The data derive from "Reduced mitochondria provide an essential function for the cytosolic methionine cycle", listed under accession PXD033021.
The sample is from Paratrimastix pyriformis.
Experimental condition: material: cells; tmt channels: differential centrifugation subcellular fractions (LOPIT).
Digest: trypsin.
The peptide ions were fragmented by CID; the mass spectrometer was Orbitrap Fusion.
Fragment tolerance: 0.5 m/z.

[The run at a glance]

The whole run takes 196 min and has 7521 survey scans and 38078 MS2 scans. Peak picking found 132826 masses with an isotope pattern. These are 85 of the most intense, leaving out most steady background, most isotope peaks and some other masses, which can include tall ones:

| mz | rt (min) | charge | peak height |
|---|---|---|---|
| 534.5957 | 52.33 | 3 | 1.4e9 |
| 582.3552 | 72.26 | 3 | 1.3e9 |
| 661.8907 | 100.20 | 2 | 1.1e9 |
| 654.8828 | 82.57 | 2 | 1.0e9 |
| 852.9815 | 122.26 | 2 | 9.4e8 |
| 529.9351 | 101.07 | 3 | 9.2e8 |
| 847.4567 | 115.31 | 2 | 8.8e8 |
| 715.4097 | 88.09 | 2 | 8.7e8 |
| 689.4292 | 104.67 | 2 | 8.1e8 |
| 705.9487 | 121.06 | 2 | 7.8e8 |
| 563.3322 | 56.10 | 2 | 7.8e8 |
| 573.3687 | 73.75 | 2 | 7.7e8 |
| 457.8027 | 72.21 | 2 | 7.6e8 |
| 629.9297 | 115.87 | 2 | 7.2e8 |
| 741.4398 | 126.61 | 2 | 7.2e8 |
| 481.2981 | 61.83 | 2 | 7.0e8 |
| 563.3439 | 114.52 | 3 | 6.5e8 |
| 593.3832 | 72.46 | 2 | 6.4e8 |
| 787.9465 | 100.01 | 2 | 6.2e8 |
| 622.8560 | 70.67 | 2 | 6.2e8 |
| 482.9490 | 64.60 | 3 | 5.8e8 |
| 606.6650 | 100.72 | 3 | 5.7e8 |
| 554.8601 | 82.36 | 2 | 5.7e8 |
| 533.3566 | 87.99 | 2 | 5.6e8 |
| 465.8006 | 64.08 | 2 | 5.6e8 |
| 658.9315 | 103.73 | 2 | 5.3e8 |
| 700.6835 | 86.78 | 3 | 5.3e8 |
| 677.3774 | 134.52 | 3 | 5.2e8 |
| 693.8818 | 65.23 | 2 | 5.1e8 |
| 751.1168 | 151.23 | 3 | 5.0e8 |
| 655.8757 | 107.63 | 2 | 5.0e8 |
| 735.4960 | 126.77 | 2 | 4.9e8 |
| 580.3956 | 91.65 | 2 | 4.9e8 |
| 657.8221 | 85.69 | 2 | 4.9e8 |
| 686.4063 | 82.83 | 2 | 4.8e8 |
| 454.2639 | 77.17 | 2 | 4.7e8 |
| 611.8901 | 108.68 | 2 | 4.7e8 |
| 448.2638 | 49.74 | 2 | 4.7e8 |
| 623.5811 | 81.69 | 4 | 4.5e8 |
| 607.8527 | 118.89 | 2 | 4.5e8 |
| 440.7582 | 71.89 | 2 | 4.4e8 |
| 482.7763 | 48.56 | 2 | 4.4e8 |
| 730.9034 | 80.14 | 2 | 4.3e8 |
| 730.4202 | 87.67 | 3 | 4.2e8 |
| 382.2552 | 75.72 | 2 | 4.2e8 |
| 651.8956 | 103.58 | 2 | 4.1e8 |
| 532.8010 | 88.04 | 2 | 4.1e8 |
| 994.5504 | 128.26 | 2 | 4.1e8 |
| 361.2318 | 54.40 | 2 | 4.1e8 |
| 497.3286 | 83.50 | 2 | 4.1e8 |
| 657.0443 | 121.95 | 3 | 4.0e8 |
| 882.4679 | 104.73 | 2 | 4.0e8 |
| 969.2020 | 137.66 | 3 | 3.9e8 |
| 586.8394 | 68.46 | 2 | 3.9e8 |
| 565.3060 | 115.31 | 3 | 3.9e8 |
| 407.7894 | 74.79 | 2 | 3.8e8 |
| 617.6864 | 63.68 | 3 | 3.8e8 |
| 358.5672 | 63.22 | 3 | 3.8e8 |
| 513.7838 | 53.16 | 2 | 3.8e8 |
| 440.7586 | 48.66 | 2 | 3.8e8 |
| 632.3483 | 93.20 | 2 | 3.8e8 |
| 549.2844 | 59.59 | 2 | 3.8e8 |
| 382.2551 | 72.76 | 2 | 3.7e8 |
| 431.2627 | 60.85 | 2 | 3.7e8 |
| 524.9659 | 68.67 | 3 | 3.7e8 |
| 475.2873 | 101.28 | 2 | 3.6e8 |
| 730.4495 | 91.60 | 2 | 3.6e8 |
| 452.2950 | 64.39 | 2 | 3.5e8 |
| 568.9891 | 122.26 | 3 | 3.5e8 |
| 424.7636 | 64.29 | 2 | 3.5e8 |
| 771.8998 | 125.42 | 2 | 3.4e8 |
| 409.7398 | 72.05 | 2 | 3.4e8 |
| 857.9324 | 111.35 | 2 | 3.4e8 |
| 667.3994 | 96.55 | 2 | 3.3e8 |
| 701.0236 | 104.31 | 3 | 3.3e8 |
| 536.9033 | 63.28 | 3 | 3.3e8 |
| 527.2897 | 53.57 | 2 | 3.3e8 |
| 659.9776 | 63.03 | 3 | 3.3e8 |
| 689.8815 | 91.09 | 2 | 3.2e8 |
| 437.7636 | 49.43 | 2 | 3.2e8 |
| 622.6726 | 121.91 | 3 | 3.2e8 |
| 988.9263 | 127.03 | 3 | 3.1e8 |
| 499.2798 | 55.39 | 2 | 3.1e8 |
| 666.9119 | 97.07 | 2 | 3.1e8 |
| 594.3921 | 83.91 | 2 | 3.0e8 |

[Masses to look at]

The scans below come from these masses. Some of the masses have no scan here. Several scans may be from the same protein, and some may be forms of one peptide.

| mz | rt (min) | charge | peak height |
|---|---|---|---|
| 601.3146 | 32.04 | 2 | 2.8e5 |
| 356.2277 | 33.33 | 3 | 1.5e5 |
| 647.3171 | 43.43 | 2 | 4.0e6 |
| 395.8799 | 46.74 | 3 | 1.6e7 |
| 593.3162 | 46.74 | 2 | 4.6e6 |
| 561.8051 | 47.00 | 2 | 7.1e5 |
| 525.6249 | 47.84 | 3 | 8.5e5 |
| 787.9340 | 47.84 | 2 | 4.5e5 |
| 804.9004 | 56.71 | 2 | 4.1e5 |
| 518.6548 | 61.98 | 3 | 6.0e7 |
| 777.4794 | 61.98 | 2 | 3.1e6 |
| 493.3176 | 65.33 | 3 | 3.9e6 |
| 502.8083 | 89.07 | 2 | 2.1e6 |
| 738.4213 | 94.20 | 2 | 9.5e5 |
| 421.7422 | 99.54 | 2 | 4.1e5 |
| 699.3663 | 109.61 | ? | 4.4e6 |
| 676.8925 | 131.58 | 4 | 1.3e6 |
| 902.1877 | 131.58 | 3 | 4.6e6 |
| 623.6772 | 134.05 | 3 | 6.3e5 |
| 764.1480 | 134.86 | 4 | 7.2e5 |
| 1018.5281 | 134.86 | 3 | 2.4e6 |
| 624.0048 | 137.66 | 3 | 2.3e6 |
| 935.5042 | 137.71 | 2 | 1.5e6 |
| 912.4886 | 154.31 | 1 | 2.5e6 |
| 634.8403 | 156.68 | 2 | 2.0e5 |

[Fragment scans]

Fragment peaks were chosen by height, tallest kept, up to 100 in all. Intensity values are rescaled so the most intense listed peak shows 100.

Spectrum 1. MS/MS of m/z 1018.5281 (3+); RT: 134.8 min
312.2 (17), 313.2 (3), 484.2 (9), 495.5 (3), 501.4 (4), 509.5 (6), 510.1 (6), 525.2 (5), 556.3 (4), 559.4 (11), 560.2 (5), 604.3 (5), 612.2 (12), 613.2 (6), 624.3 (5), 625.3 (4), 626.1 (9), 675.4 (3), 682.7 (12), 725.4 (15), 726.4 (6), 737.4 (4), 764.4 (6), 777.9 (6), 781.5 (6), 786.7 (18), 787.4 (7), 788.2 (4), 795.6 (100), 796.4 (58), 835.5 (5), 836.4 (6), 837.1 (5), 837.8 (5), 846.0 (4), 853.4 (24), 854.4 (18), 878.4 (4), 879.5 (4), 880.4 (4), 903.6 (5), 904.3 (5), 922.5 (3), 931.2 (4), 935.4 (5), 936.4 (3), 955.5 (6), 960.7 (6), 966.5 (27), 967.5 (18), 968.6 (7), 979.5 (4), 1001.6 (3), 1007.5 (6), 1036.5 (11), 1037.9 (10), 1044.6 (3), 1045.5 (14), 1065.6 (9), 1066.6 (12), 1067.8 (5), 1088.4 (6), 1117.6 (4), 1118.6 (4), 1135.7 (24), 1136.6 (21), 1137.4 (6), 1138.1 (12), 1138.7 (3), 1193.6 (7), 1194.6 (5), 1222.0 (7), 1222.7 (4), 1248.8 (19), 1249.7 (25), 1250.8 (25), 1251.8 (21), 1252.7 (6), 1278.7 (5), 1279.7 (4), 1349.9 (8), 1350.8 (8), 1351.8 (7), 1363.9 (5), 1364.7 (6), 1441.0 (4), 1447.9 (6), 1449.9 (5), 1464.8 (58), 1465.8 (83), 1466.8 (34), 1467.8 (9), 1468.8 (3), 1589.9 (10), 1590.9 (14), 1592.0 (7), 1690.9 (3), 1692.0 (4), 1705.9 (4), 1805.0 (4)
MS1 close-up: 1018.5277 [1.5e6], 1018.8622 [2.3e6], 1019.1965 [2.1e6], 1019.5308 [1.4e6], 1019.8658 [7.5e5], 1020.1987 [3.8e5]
Fragment annotation:
- 312.2: y2
- 484.2: y4
- 612.2: y5
- 725.4: y6
- 966.5: y8
- 1065.6: y9
- 1193.6: y10
- 1250.8: y11
- 626.1: y11^2
- 1363.9: y12
- 682.7: y12^2
- 1589.9: y14
- 795.6: y14^2
- 903.6: y16^2
- 764.4: b4
- 878.4: b5
- 935.4: b6
- 1036.5: b7
- 1135.7: b8
- 1248.8: b9
- 1349.9: b10
- 1464.8: b11
- 781.5: b12^2
- 1690.9: b13
- 846.0: b13^2
- 931.2: b15^2
- 1044.6: b17^2
- 835.5: y7-H2O
- 786.7: y14-H2O^2
- 1117.6: b8-H2O
- 1118.6: b8-NH3
- 853.4: y7 or y15^2
- 613.2: y5 isotope
- 726.4: y6 isotope
- 936.4: b6 isotope
- 967.5: y8 isotope
- 1136.6: b8 isotope
- 1194.6: y10 isotope
- 1251.8: y11 isotope
- 1350.8: b10 isotope
- 1692.0: b13 isotope
Putative peptide: [TMT6plex]-LFNC[Carbamidomethyl]NGTVITDPELGQVIQLQGDHR [99%]

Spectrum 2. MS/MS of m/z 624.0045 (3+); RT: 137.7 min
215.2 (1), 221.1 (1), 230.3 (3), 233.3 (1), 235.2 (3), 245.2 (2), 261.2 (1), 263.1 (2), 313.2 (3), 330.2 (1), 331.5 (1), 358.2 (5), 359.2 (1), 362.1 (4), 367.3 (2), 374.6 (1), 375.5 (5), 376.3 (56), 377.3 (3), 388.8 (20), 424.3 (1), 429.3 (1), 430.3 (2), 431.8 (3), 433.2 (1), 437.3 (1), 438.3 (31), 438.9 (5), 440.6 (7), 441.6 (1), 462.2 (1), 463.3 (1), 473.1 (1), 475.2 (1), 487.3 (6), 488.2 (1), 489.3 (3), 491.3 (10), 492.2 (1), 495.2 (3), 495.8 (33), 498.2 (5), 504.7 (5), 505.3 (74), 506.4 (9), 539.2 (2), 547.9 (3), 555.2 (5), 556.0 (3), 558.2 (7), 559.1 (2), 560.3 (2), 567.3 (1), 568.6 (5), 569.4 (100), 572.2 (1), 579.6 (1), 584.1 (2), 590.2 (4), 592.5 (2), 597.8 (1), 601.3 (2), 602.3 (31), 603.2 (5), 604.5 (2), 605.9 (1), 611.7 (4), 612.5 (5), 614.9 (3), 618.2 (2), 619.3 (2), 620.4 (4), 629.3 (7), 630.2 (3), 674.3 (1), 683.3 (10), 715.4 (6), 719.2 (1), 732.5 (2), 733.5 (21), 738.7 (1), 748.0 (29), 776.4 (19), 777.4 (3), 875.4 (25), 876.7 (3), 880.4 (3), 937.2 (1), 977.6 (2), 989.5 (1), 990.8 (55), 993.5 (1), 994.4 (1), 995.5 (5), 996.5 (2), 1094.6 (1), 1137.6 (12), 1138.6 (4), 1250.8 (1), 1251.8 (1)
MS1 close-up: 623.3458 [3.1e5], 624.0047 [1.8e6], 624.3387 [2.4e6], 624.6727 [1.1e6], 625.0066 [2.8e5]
Fragment annotation:
- 376.3: y1
- 505.3: y2
- 620.4: y3
- 733.5: y4
- 367.3: y4^2
- 880.4: y5
- 995.5: y6
- 498.2: y6^2
- 547.9: y7^2
- 558.2: b3
- 629.3: b4
- 776.4: b5
- 388.8: b5^2
- 875.4: b6
- 438.3: b6^2
- 990.8: b7
- 495.8: b7^2
- 1137.6: b8
- 569.4: b8^2
- 683.3: b10^2
- 602.3: y3-H2O
- 715.4: y4-H2O
- 618.2: p-H2O^3
- 377.3: y1 isotope
- 506.4: y2 isotope
- 559.1: b3 isotope
- 603.2: y3-H2O isotope
- 630.2: b4 isotope
- 777.4: b5 isotope
- 996.5: y6 isotope
- 1138.6: b8 isotope
Putative peptide: [TMT6plex]-EAQAFVDFLN[Deamidated]EK[TMT6plex] [99%]

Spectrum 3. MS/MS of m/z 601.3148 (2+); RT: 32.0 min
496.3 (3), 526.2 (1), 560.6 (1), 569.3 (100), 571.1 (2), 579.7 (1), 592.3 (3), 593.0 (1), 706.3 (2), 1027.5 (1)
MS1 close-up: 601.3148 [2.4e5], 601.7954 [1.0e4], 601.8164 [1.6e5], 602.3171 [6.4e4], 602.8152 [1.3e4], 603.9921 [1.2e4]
Fragment annotation:
- 496.3: y4
- 706.3: b4
- 1027.5: b7
- 592.3: p-H2O^2
Putative peptide: [TMT6plex]-AEM[Oxidation]EHALR [90%]

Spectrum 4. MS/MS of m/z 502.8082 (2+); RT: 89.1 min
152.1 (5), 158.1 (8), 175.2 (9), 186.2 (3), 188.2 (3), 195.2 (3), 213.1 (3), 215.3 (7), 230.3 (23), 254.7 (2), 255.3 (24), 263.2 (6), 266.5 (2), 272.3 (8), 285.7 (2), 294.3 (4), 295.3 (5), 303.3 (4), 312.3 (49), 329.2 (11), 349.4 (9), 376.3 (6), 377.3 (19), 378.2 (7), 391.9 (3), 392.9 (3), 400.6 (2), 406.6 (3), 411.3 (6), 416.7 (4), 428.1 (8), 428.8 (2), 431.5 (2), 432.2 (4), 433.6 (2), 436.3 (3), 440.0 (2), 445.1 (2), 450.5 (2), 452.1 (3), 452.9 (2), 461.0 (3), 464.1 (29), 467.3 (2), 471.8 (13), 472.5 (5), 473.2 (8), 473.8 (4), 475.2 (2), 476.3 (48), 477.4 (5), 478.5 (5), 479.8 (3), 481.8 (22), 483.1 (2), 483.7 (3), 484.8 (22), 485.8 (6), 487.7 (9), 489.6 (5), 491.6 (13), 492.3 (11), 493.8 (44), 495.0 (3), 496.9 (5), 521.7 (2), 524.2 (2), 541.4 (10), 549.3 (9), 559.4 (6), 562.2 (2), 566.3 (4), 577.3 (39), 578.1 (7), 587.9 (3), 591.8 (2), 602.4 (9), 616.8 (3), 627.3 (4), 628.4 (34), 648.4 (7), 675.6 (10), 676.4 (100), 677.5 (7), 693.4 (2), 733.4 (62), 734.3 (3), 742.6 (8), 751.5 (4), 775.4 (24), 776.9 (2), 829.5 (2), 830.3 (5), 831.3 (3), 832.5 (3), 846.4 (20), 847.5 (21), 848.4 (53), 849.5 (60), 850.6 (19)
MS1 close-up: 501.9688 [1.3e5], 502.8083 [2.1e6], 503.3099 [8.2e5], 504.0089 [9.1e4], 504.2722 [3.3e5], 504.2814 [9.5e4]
Fragment annotation:
- 175.2: y1
- 329.2: y3
- 541.4: y5
- 628.4: y6
- 377.3: b1
- 464.1: b2
- 577.3: b3
- 676.4: b4
- 733.4: b5
- 158.1: y1-NH3
- 411.3: y4-NH3
- 559.4: b3-H2O
- 349.4: a1
- 436.3: a2
- 549.3: a3
- 493.8: p-H2O^2
- 578.1: b3 isotope
- 677.5: b4 isotope
- 734.3: b5 isotope
Putative peptide: [TMT6plex]-FSLVGPR [99%]

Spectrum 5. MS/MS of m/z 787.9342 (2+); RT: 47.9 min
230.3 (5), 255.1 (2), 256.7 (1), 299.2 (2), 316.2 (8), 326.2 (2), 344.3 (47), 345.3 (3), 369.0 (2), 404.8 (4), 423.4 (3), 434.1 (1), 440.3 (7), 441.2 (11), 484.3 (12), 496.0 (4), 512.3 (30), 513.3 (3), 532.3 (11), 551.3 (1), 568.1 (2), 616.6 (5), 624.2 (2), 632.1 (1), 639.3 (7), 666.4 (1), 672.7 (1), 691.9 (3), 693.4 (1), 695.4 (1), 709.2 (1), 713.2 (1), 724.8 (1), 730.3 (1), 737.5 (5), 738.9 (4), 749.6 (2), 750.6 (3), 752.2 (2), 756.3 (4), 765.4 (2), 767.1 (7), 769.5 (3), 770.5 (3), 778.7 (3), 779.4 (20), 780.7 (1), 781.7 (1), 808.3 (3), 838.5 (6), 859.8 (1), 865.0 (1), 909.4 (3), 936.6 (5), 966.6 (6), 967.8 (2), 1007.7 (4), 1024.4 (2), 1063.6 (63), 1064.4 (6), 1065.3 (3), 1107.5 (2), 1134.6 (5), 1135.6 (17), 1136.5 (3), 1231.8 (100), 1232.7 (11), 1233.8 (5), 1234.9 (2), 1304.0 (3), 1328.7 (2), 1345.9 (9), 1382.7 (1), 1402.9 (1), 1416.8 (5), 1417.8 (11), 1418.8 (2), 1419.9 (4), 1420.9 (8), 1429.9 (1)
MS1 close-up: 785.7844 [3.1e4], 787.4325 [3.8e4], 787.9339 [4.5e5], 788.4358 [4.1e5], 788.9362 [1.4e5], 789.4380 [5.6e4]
Fragment annotation:
- 440.3: y4
- 639.3: y6
- 838.5: y8
- 966.6: y10
- 1063.6: y11
- 532.3: y11^2
- 1134.6: y12
- 1231.8: y13
- 616.6: y13^2
- 344.3: b1
- 441.2: b2
- 512.3: b3
- 737.5: b6
- 936.6: b8
- 1135.6: b10
- 316.2: a1
- 484.3: a3
- 513.3: b3 isotope
- 1136.5: b10 isotope
Putative peptide: [TMT6plex]-NPAPGAAQAQPAPR [99%]

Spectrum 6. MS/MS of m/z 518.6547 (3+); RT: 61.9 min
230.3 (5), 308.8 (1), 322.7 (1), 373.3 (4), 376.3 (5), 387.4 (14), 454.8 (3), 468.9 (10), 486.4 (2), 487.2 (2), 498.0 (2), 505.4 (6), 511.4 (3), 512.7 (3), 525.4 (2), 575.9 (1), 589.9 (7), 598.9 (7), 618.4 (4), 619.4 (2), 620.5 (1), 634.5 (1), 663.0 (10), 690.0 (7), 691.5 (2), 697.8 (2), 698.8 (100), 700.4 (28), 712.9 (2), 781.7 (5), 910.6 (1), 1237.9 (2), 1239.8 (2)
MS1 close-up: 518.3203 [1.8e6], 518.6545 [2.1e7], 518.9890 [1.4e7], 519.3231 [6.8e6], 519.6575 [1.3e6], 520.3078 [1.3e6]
Fragment annotation:
- 376.3: y1
- 505.4: y2
- 618.4: y3
- 781.7: y4
- 387.4: b3^2
- 468.9: b4^2
- 525.4: b5^2
- 589.9: b6^2
- 512.7: p-H2O^3
- 619.4: y3 isotope
Putative peptide: [TMT6plex]-GK[TMT6plex]EYIEK[TMT6plex] [99%]

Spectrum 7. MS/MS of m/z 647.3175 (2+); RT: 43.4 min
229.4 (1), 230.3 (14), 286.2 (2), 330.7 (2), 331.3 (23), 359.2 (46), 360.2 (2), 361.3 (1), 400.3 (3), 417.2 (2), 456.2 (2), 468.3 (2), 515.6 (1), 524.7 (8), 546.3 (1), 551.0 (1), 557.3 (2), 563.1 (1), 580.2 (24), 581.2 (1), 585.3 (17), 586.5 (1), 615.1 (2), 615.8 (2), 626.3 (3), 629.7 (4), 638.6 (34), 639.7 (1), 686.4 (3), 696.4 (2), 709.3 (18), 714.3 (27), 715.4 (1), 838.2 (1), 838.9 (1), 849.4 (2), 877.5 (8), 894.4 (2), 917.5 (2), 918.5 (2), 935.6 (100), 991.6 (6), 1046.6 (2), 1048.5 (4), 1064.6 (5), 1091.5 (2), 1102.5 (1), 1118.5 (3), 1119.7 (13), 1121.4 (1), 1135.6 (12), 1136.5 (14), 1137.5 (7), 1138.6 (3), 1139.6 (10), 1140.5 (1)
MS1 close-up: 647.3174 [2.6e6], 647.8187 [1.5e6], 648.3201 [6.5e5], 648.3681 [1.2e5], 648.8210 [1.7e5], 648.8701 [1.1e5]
Fragment annotation:
- 580.2: y5
- 709.3: y6
- 935.6: y8
- 359.2: b1
- 585.3: b3
- 714.3: b4
- 877.5: b5
- 991.6: b6
- 1048.5: b7
- 1119.7: b8
- 400.3: y4-NH3
- 918.5: y8-NH3
- 331.3: a1
- 557.3: a3
- 686.4: a4
- 1091.5: a8
- 638.6: p-H2O^2
- 360.2: b1 isotope
- 581.2: y5 isotope
- 586.5: b3 isotope
- 715.4: b4 isotope
Putative peptide: [TMT6plex]-EPEEYNGAR [99%]

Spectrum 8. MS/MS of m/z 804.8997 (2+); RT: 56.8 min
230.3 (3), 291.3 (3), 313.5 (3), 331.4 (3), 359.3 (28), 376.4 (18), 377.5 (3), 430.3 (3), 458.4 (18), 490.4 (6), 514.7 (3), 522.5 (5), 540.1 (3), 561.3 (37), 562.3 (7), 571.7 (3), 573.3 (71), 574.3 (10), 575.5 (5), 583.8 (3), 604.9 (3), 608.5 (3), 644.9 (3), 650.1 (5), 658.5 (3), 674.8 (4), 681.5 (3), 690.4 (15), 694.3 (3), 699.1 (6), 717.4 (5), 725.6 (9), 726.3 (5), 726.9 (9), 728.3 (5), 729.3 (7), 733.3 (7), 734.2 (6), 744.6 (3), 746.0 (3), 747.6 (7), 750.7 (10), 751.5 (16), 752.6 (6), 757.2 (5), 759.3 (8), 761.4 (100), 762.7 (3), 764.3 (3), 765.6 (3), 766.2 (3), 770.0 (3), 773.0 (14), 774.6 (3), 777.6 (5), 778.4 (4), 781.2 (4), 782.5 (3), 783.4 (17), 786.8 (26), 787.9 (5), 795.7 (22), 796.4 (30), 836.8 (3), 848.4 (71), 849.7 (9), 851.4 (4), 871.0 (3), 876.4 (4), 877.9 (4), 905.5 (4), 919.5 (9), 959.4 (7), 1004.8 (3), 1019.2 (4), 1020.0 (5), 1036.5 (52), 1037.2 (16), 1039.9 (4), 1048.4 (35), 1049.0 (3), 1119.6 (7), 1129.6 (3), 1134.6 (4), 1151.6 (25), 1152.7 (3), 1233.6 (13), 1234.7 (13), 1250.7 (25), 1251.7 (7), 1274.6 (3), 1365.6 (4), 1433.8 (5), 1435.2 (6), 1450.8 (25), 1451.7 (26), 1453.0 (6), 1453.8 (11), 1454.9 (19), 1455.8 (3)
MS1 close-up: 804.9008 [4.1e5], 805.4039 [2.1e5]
Fragment annotation:
- 376.4: y1
- 490.4: y2
- 561.3: y3
- 690.4: y4
- 761.4: y5
- 876.4: y6
- 1036.5: y7
- 1151.6: y8
- 1250.7: y9
- 458.4: b2
- 573.3: b3
- 733.3: b4
- 848.4: b5
- 919.5: b6
- 1048.4: b7
- 1119.6: b8
- 1233.6: b9
- 430.3: a2
- 359.3: b1 or y1-NH3
- 795.7: p-H2O^2
- 377.5: y1 isotope
- 562.3: y3 isotope
- 574.3: b3 isotope
- 1152.7: y8 isotope
- 1234.7: b9 isotope
- 1251.7: y9 isotope
Putative peptide: [TMT6plex]-EVDC[Carbamidomethyl]DAEANK[TMT6plex] [99%]

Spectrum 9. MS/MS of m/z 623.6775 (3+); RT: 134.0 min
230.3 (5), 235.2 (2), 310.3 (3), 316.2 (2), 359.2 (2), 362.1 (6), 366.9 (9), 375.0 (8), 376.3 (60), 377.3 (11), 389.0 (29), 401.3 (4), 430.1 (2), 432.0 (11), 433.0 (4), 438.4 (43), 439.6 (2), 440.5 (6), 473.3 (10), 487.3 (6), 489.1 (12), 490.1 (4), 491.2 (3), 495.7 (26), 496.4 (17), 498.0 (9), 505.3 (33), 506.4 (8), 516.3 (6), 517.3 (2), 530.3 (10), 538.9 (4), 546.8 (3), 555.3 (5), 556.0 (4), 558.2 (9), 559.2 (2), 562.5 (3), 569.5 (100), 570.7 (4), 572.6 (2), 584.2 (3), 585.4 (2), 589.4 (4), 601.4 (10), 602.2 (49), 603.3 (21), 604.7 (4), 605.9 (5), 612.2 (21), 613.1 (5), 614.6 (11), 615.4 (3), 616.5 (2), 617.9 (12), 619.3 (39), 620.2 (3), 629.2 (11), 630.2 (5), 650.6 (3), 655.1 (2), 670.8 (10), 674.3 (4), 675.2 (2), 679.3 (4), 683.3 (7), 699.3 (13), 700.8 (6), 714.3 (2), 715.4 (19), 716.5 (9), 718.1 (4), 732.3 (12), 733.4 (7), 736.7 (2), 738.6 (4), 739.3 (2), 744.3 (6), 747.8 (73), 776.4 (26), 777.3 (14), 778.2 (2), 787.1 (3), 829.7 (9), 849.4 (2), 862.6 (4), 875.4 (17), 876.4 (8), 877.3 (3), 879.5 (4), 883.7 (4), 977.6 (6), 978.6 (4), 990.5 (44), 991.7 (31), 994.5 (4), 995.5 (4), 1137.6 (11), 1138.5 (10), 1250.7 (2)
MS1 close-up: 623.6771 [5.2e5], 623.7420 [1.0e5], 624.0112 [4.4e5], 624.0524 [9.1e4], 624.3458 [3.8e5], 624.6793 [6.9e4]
Compared with scan 2, the neutral mass is about 0.98 Da lighter. Shared peaks include that scan's b7, b7^2, b8, b8^2, y1, y2, y4^2 and y6^2.
Fragment annotation:
- 376.3: y1
- 505.3: y2
- 619.3: y3
- 732.3: y4
- 366.9: y4^2
- 879.5: y5
- 994.5: y6
- 498.0: y6^2
- 430.1: b2
- 558.2: b3
- 629.2: b4
- 776.4: b5
- 875.4: b6
- 438.4: b6^2
- 990.5: b7
- 495.7: b7^2
- 1137.6: b8
- 569.5: b8^2
- 1250.7: b9
- 747.8: b11^2
- 715.4: y4-NH3
- 530.3: a3
- 601.4: y3-H2O or a4
- 617.9: p-H2O^3
- 377.3: y1 isotope
- 506.4: y2 isotope
- 559.2: b3 isotope
- 620.2: y3 isotope
- 630.2: b4 isotope
- 716.5: y4-NH3 isotope
- 733.4: y4 isotope
- 777.3: b5 isotope
- 876.4: b6 isotope
- 991.7: b7 isotope
- 1138.5: b8 isotope
Putative peptide: [TMT6plex]-EAQAFVDFLNEK[TMT6plex] [99%]

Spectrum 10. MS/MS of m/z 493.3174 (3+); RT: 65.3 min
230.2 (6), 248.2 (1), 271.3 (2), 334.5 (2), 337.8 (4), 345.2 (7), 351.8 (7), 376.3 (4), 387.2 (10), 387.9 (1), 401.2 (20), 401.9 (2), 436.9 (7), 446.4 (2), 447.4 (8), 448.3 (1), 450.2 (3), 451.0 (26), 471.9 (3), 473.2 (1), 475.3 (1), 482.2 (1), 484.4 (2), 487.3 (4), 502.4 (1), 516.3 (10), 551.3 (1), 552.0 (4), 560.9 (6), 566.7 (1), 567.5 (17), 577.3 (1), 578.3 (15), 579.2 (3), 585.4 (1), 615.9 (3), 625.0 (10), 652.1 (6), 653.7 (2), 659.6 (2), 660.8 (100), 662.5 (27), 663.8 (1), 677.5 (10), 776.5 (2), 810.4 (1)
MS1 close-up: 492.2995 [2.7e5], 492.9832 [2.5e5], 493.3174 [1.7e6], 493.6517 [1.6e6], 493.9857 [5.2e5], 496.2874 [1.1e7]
Fragment annotation:
- 376.3: y1
- 447.4: y2
- 578.3: y3
- 677.5: y4
- 776.5: y5
- 567.5: y6^2
- 345.2: b1
- 351.8: b2^2
- 401.2: b3^2
- 451.0: b4^2
- 516.3: b5^2
- 552.0: b6^2
- 448.3: y2 isotope
- 579.2: y3 isotope
Putative peptide: [TMT6plex]-DK[TMT6plex]VVMAK[TMT6plex] [99%]

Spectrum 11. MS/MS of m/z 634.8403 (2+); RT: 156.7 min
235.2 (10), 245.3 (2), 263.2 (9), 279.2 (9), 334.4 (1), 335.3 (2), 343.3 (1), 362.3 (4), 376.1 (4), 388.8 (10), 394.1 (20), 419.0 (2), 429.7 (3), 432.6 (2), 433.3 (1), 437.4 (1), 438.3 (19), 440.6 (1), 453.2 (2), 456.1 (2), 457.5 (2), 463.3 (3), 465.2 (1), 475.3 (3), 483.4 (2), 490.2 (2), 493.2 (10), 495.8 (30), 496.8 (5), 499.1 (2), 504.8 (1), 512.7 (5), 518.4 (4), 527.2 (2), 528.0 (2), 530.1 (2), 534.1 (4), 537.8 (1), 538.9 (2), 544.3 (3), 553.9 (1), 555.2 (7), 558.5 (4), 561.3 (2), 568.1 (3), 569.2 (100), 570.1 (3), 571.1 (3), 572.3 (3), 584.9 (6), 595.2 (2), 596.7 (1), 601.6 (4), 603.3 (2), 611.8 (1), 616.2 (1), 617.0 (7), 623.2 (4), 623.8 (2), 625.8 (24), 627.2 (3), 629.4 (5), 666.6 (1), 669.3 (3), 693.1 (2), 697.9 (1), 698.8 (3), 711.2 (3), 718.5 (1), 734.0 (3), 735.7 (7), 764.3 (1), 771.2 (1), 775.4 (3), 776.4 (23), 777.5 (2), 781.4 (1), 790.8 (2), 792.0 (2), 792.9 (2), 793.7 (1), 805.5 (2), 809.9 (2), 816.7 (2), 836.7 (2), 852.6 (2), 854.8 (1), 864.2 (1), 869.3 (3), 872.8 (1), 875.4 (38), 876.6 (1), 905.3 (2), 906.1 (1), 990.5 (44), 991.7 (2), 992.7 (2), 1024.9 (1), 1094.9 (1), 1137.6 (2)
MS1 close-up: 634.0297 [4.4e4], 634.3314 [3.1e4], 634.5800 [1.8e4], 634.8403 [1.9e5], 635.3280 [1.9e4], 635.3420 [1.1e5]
Relative to scan 9, the neutral mass is about 600.34 Da lighter. Shared peaks include that scan's b4, b5, b6 and b7. Moved by the same mass: that scan's y5 to 279.2 (y2 here), y6 to 394.1 (y3 here).
Fragment annotation:
- 279.2: y2
- 394.1: y3
- 493.2: y4
- 629.4: b4
- 776.4: b5
- 875.4: b6
- 990.5: b7
- 376.1: y3-H2O
- 475.3: y4-H2O
- 625.8: p-H2O^2
- 777.5: b5 isotope
- 876.6: b6 isotope
Putative peptide: [TMT6plex]-EAQAFVDFL [99%]

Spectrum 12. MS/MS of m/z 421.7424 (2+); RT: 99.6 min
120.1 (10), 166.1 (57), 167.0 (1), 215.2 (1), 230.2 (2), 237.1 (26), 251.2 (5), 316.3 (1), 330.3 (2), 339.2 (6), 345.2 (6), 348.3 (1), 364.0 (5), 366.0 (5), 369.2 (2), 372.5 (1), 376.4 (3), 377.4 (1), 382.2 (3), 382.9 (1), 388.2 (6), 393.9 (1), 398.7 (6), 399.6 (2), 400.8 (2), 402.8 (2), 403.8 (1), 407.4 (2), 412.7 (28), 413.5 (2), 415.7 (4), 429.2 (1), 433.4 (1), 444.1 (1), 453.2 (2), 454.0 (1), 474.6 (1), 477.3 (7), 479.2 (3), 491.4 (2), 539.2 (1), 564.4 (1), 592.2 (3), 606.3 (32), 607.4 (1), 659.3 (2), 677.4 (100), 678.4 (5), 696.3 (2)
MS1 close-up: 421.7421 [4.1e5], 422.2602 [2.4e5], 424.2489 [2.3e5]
Fragment annotation:
- 166.1: y1
- 237.1: y2
- 366.0: y3
- 479.2: y4
- 592.2: y5
- 251.2: b2
- 477.3: b4
- 606.3: b5
- 677.4: b6
- 339.2: b6^2
- 412.7: p-H2O^2
- 120.1: imm. F
- 607.4: b5 isotope
- 678.4: b6 isotope
Putative peptide: IHILEAF [98%]

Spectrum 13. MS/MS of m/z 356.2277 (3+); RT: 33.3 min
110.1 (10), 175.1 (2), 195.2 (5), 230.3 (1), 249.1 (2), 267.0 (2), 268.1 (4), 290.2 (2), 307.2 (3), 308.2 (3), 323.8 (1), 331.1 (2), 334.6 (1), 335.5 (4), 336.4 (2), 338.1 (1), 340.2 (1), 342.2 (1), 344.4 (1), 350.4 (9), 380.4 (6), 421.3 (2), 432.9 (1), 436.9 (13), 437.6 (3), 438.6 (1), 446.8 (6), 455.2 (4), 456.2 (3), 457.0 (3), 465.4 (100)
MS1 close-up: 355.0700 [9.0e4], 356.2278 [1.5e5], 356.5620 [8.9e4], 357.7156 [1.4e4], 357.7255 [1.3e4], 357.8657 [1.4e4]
Fragment annotation:
- 175.1: y1
- 380.4: y4^2
- 436.9: y5^2
- 465.4: y6^2
- 195.2: b2
- 446.8: b6^2
- 350.4: p-H2O^3
- 110.1: imm. H
Putative peptide: HGLLNK[TMT6plex]R [99%]

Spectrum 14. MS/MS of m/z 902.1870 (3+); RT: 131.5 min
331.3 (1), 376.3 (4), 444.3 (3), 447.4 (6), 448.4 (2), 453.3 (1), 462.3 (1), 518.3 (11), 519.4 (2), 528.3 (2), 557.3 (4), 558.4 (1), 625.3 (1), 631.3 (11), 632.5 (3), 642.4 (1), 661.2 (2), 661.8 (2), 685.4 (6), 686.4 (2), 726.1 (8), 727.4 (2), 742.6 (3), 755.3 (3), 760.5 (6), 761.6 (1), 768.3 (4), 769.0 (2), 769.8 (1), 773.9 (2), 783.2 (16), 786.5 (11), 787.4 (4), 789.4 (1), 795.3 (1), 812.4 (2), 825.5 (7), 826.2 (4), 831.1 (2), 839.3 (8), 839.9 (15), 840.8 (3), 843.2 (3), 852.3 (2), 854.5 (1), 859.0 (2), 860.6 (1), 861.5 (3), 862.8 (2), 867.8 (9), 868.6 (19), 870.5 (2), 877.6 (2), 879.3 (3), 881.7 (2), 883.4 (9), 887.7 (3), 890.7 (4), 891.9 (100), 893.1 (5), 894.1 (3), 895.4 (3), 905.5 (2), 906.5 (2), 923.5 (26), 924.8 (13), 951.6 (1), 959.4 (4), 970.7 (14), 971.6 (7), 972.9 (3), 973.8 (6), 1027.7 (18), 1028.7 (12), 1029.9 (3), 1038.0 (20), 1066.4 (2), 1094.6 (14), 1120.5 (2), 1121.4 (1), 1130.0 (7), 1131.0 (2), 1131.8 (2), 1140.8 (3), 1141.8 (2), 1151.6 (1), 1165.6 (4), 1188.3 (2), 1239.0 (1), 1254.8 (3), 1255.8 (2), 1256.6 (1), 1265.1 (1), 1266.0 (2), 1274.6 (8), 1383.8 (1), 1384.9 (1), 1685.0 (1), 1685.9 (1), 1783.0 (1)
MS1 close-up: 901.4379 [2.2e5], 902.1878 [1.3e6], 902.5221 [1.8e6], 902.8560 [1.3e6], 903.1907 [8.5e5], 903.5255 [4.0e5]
Fragment annotation:
- 376.3: y1
- 447.4: y2
- 518.3: y3
- 631.3: y4
- 760.5: y5
- 970.7: y7
- 1027.7: y8
- 1140.8: y9
- 1254.8: y10
- 1383.8: y11
- 843.2: y14^2
- 891.9: y15^2
- 444.3: b2
- 557.3: b3
- 685.4: b4
- 786.5: b5
- 923.5: b6
- 726.1: b11^2
- 783.2: b12^2
- 839.9: b13^2
- 867.8: b14^2
- 1038.0: b17^2
- 1094.6: b18^2
- 1165.6: b20^2
- 448.4: y2 isotope
- 519.4: y3 isotope
- 558.4: b3 isotope
- 632.5: y4 isotope
- 686.4: b4 isotope
- 761.6: y5 isotope
- 787.4: b5 isotope
- 971.6: y7 isotope
- 1028.7: y8 isotope
- 1141.8: y9 isotope
- 1255.8: y10 isotope
Putative peptide: [TMT6plex]-TLLQTHPPGFENLGPLEIAAK[TMT6plex] [99%]

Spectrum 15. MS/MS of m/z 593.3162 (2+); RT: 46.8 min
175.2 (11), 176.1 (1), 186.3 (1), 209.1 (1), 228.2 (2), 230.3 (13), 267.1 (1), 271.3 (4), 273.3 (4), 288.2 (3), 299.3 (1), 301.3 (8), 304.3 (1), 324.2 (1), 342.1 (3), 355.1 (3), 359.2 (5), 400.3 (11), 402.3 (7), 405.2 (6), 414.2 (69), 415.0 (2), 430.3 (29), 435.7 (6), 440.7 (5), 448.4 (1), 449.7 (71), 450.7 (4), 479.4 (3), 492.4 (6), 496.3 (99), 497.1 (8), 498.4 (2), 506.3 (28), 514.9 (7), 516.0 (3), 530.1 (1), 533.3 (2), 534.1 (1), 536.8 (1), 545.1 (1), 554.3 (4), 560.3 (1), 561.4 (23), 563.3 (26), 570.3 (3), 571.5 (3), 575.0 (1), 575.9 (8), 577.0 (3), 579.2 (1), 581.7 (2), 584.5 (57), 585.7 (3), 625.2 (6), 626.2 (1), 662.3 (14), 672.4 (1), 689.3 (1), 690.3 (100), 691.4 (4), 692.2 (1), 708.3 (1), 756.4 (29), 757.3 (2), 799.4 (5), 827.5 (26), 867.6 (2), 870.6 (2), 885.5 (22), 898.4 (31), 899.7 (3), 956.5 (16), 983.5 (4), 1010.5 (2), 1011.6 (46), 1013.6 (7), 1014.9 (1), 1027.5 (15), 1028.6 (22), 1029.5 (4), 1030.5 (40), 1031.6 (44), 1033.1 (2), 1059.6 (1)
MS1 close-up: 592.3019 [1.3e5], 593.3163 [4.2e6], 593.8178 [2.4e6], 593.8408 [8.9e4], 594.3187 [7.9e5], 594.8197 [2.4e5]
Against scan 3, the neutral mass is about 16.00 Da lighter. Shared peaks include scan 3's y4. Shifted by that mass: scan 3's b4 to 690.3, b7 to 1011.6.
Fragment annotation:
- 175.2: y1
- 288.2: y2
- 359.2: y3
- 496.3: y4
- 756.4: y6
- 885.5: y7
- 301.3: b1
- 430.3: b2
- 561.4: b3
- 690.3: b4
- 827.5: b5
- 414.2: b5^2
- 898.4: b6
- 449.7: b6^2
- 1011.6: b7
- 506.3: b7^2
- 271.3: y2-NH3
- 479.4: y4-NH3
- 273.3: a1
- 402.3: a2
- 533.3: a3
- 799.4: a5
- 870.6: a6
- 983.5: a7
- 584.5: p-H2O^2
- 497.1: y4 isotope
- 691.4: b4 isotope
- 757.3: y6 isotope
Putative peptide: [TMT6plex]-AEMEHALR [99%]

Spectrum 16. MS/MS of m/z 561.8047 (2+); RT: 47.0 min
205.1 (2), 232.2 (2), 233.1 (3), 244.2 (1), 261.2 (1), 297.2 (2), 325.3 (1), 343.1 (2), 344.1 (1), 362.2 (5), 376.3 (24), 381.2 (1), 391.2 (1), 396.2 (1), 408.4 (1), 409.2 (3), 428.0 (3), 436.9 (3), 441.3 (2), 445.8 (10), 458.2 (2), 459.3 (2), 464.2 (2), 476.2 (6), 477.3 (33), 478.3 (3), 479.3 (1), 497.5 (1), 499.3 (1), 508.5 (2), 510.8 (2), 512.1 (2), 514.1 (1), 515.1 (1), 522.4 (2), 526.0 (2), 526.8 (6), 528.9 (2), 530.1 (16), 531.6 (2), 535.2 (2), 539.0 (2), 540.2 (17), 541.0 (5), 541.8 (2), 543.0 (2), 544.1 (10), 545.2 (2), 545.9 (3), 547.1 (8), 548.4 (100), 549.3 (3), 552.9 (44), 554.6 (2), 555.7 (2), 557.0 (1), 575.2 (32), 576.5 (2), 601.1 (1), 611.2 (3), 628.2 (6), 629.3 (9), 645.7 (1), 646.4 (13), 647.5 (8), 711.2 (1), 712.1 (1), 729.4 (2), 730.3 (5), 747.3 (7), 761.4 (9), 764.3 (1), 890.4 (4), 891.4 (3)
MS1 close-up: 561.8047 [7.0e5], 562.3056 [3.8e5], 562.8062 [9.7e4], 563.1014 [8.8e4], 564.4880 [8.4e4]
Fragment annotation:
- 376.3: y1
- 477.3: y2
- 548.4: y3
- 761.4: y5
- 890.4: y6
- 445.8: y6^2
- 233.1: b2
- 362.2: b3
- 476.2: b4
- 575.2: b5
- 646.4: b6
- 747.3: b7
- 458.2: b4-H2O
- 628.2: b6-H2O
- 729.4: b7-H2O
- 730.3: b7-NH3
- 629.3: b6-NH3 or y4-H2O
- 552.9: p-H2O^2
- 478.3: y2 isotope
- 549.3: y3 isotope
- 891.4: y6 isotope
Putative peptide: TMENVATK[TMT6plex] [99%]

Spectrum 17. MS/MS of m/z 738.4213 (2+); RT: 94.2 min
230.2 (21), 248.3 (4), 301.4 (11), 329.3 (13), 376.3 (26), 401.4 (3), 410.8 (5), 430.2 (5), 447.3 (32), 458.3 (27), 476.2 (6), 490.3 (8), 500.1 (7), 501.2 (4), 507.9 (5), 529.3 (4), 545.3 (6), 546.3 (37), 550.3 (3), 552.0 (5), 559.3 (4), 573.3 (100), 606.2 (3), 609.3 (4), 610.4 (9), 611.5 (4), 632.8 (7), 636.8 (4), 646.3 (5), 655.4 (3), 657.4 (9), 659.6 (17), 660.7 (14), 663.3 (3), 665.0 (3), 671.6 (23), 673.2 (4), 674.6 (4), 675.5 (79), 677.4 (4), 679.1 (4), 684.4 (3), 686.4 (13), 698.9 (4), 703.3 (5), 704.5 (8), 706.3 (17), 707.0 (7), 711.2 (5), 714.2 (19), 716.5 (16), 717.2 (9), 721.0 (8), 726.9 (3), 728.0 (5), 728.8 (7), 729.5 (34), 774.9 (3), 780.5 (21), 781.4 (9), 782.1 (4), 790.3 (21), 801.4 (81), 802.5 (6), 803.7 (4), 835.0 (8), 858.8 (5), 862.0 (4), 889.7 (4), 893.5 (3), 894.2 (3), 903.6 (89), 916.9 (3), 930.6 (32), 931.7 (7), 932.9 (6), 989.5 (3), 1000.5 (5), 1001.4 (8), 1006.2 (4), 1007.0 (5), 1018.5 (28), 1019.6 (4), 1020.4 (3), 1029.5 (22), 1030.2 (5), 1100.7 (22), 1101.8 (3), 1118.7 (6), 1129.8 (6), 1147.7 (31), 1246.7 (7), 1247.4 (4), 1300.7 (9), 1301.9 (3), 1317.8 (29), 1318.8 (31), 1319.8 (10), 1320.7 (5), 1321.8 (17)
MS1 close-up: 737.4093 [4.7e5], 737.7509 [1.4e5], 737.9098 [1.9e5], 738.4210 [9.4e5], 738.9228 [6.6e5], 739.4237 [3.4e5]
Fragment annotation:
- 376.3: y1
- 447.3: y2
- 546.3: y3
- 675.5: y4
- 790.3: y5
- 903.6: y6
- 1018.5: y7
- 1147.7: y8
- 329.3: b1
- 458.3: b2
- 573.3: b3
- 686.4: b4
- 801.4: b5
- 930.6: b6
- 1029.5: b7
- 1100.7: b8
- 657.4: y4-H2O
- 1000.5: y7-H2O
- 301.4: a1
- 545.3: a3
- 729.5: p-H2O^2
- 802.5: b5 isotope
- 931.7: b6 isotope
- 1019.6: y7 isotope
- 1101.8: b8 isotope
Putative peptide: [TMT6plex]-VEDLDEVAK[TMT6plex] [99%]

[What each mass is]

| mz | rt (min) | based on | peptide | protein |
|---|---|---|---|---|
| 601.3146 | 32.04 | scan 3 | [TMT6plex]-AEM[Oxidation]EHALR | 60S ribosomal protein L36 (A0ABQ8UQQ6) |
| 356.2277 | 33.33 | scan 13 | HGLLNK[TMT6plex]R | 60S ribosomal protein L36 (A0ABQ8UQQ6) |
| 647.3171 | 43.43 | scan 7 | [TMT6plex]-EPEEYNGAR | protein disulfide-isomerase (A0ABQ8UI21) |
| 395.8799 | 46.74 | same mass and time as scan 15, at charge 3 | [TMT6plex]-AEMEHALR | 60S ribosomal protein L36 (A0ABQ8UQQ6) |
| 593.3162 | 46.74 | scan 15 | [TMT6plex]-AEMEHALR | 60S ribosomal protein L36 (A0ABQ8UQQ6) |
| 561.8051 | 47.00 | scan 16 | TMENVATK[TMT6plex] | protein disulfide-isomerase (A0ABQ8UI21) |
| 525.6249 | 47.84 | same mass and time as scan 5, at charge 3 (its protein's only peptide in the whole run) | [TMT6plex]-NPAPGAAQAQPAPR | Jupiter microtubule associated homolog 1b (A0ABQ8UPA5) (rests on one peptide) |
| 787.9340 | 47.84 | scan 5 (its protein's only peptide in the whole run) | [TMT6plex]-NPAPGAAQAQPAPR | Jupiter microtubule associated homolog 1b (A0ABQ8UPA5) (rests on one peptide) |
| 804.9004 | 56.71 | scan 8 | [TMT6plex]-EVDC[Carbamidomethyl]DAEANK[TMT6plex] | protein disulfide-isomerase (A0ABQ8UI21) |
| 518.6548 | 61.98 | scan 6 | [TMT6plex]-GK[TMT6plex]EYIEK[TMT6plex] | protein disulfide-isomerase (A0ABQ8UI21) |
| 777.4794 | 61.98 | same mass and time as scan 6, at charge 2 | [TMT6plex]-GK[TMT6plex]EYIEK[TMT6plex] | protein disulfide-isomerase (A0ABQ8UI21) |
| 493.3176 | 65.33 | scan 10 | [TMT6plex]-DK[TMT6plex]VVMAK[TMT6plex] | protein disulfide-isomerase (A0ABQ8UI21) |
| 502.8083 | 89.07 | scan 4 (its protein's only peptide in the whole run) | [TMT6plex]-FSLVGPR | Uncharacterized protein (A0ABQ8UGF6) (rests on one peptide) |
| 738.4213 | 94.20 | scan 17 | [TMT6plex]-VEDLDEVAK[TMT6plex] | protein disulfide-isomerase (A0ABQ8UI21) |
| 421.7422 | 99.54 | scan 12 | IHILEAF | protein disulfide-isomerase (A0ABQ8UI21) |
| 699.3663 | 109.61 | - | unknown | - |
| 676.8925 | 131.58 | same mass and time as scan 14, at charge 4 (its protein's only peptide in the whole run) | [TMT6plex]-TLLQTHPPGFENLGPLEIAAK[TMT6plex] | Membrane carrier 2 (M4QUY4) (rests on one peptide) |
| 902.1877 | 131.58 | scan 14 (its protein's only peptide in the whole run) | [TMT6plex]-TLLQTHPPGFENLGPLEIAAK[TMT6plex] | Membrane carrier 2 (M4QUY4) (rests on one peptide) |
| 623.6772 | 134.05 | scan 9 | [TMT6plex]-EAQAFVDFLNEK[TMT6plex] | protein disulfide-isomerase (A0ABQ8UI21) |
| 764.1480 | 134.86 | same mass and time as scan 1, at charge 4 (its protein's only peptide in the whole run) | [TMT6plex]-LFNC[Carbamidomethyl]NGTVITDPELGQVIQLQGDHR | Translation initiation factor SUI1 family protein (A0ABQ8U6V9) (rests on one peptide) |
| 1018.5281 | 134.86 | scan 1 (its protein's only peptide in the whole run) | [TMT6plex]-LFNC[Carbamidomethyl]NGTVITDPELGQVIQLQGDHR | Translation initiation factor SUI1 family protein (A0ABQ8U6V9) (rests on one peptide) |
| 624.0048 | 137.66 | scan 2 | [TMT6plex]-EAQAFVDFLN[Deamidated]EK[TMT6plex] | protein disulfide-isomerase (A0ABQ8UI21) |
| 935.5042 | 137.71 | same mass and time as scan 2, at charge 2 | [TMT6plex]-EAQAFVDFLN[Deamidated]EK[TMT6plex] | protein disulfide-isomerase (A0ABQ8UI21) |
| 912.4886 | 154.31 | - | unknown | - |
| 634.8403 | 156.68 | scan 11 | [TMT6plex]-EAQAFVDFL | protein disulfide-isomerase (A0ABQ8UI21) |

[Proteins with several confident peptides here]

- Scans 2, 6, 7, 8, 9, 10, 11, 12, 16 and 17: 9 peptides of protein disulfide-isomerase (PAPYR_5846, A0ABQ8UI21). These scans cover residues 76-85, 190-196, 226-246, 264-272, 311-325 and 351-357 of its 357 residues.
- Scans 3, 13 and 15: 2 peptides of 60S ribosomal protein L36 (PAPYR_3021, A0ABQ8UQQ6). These scans cover residues 22-28 and 80-87 of its 100 residues.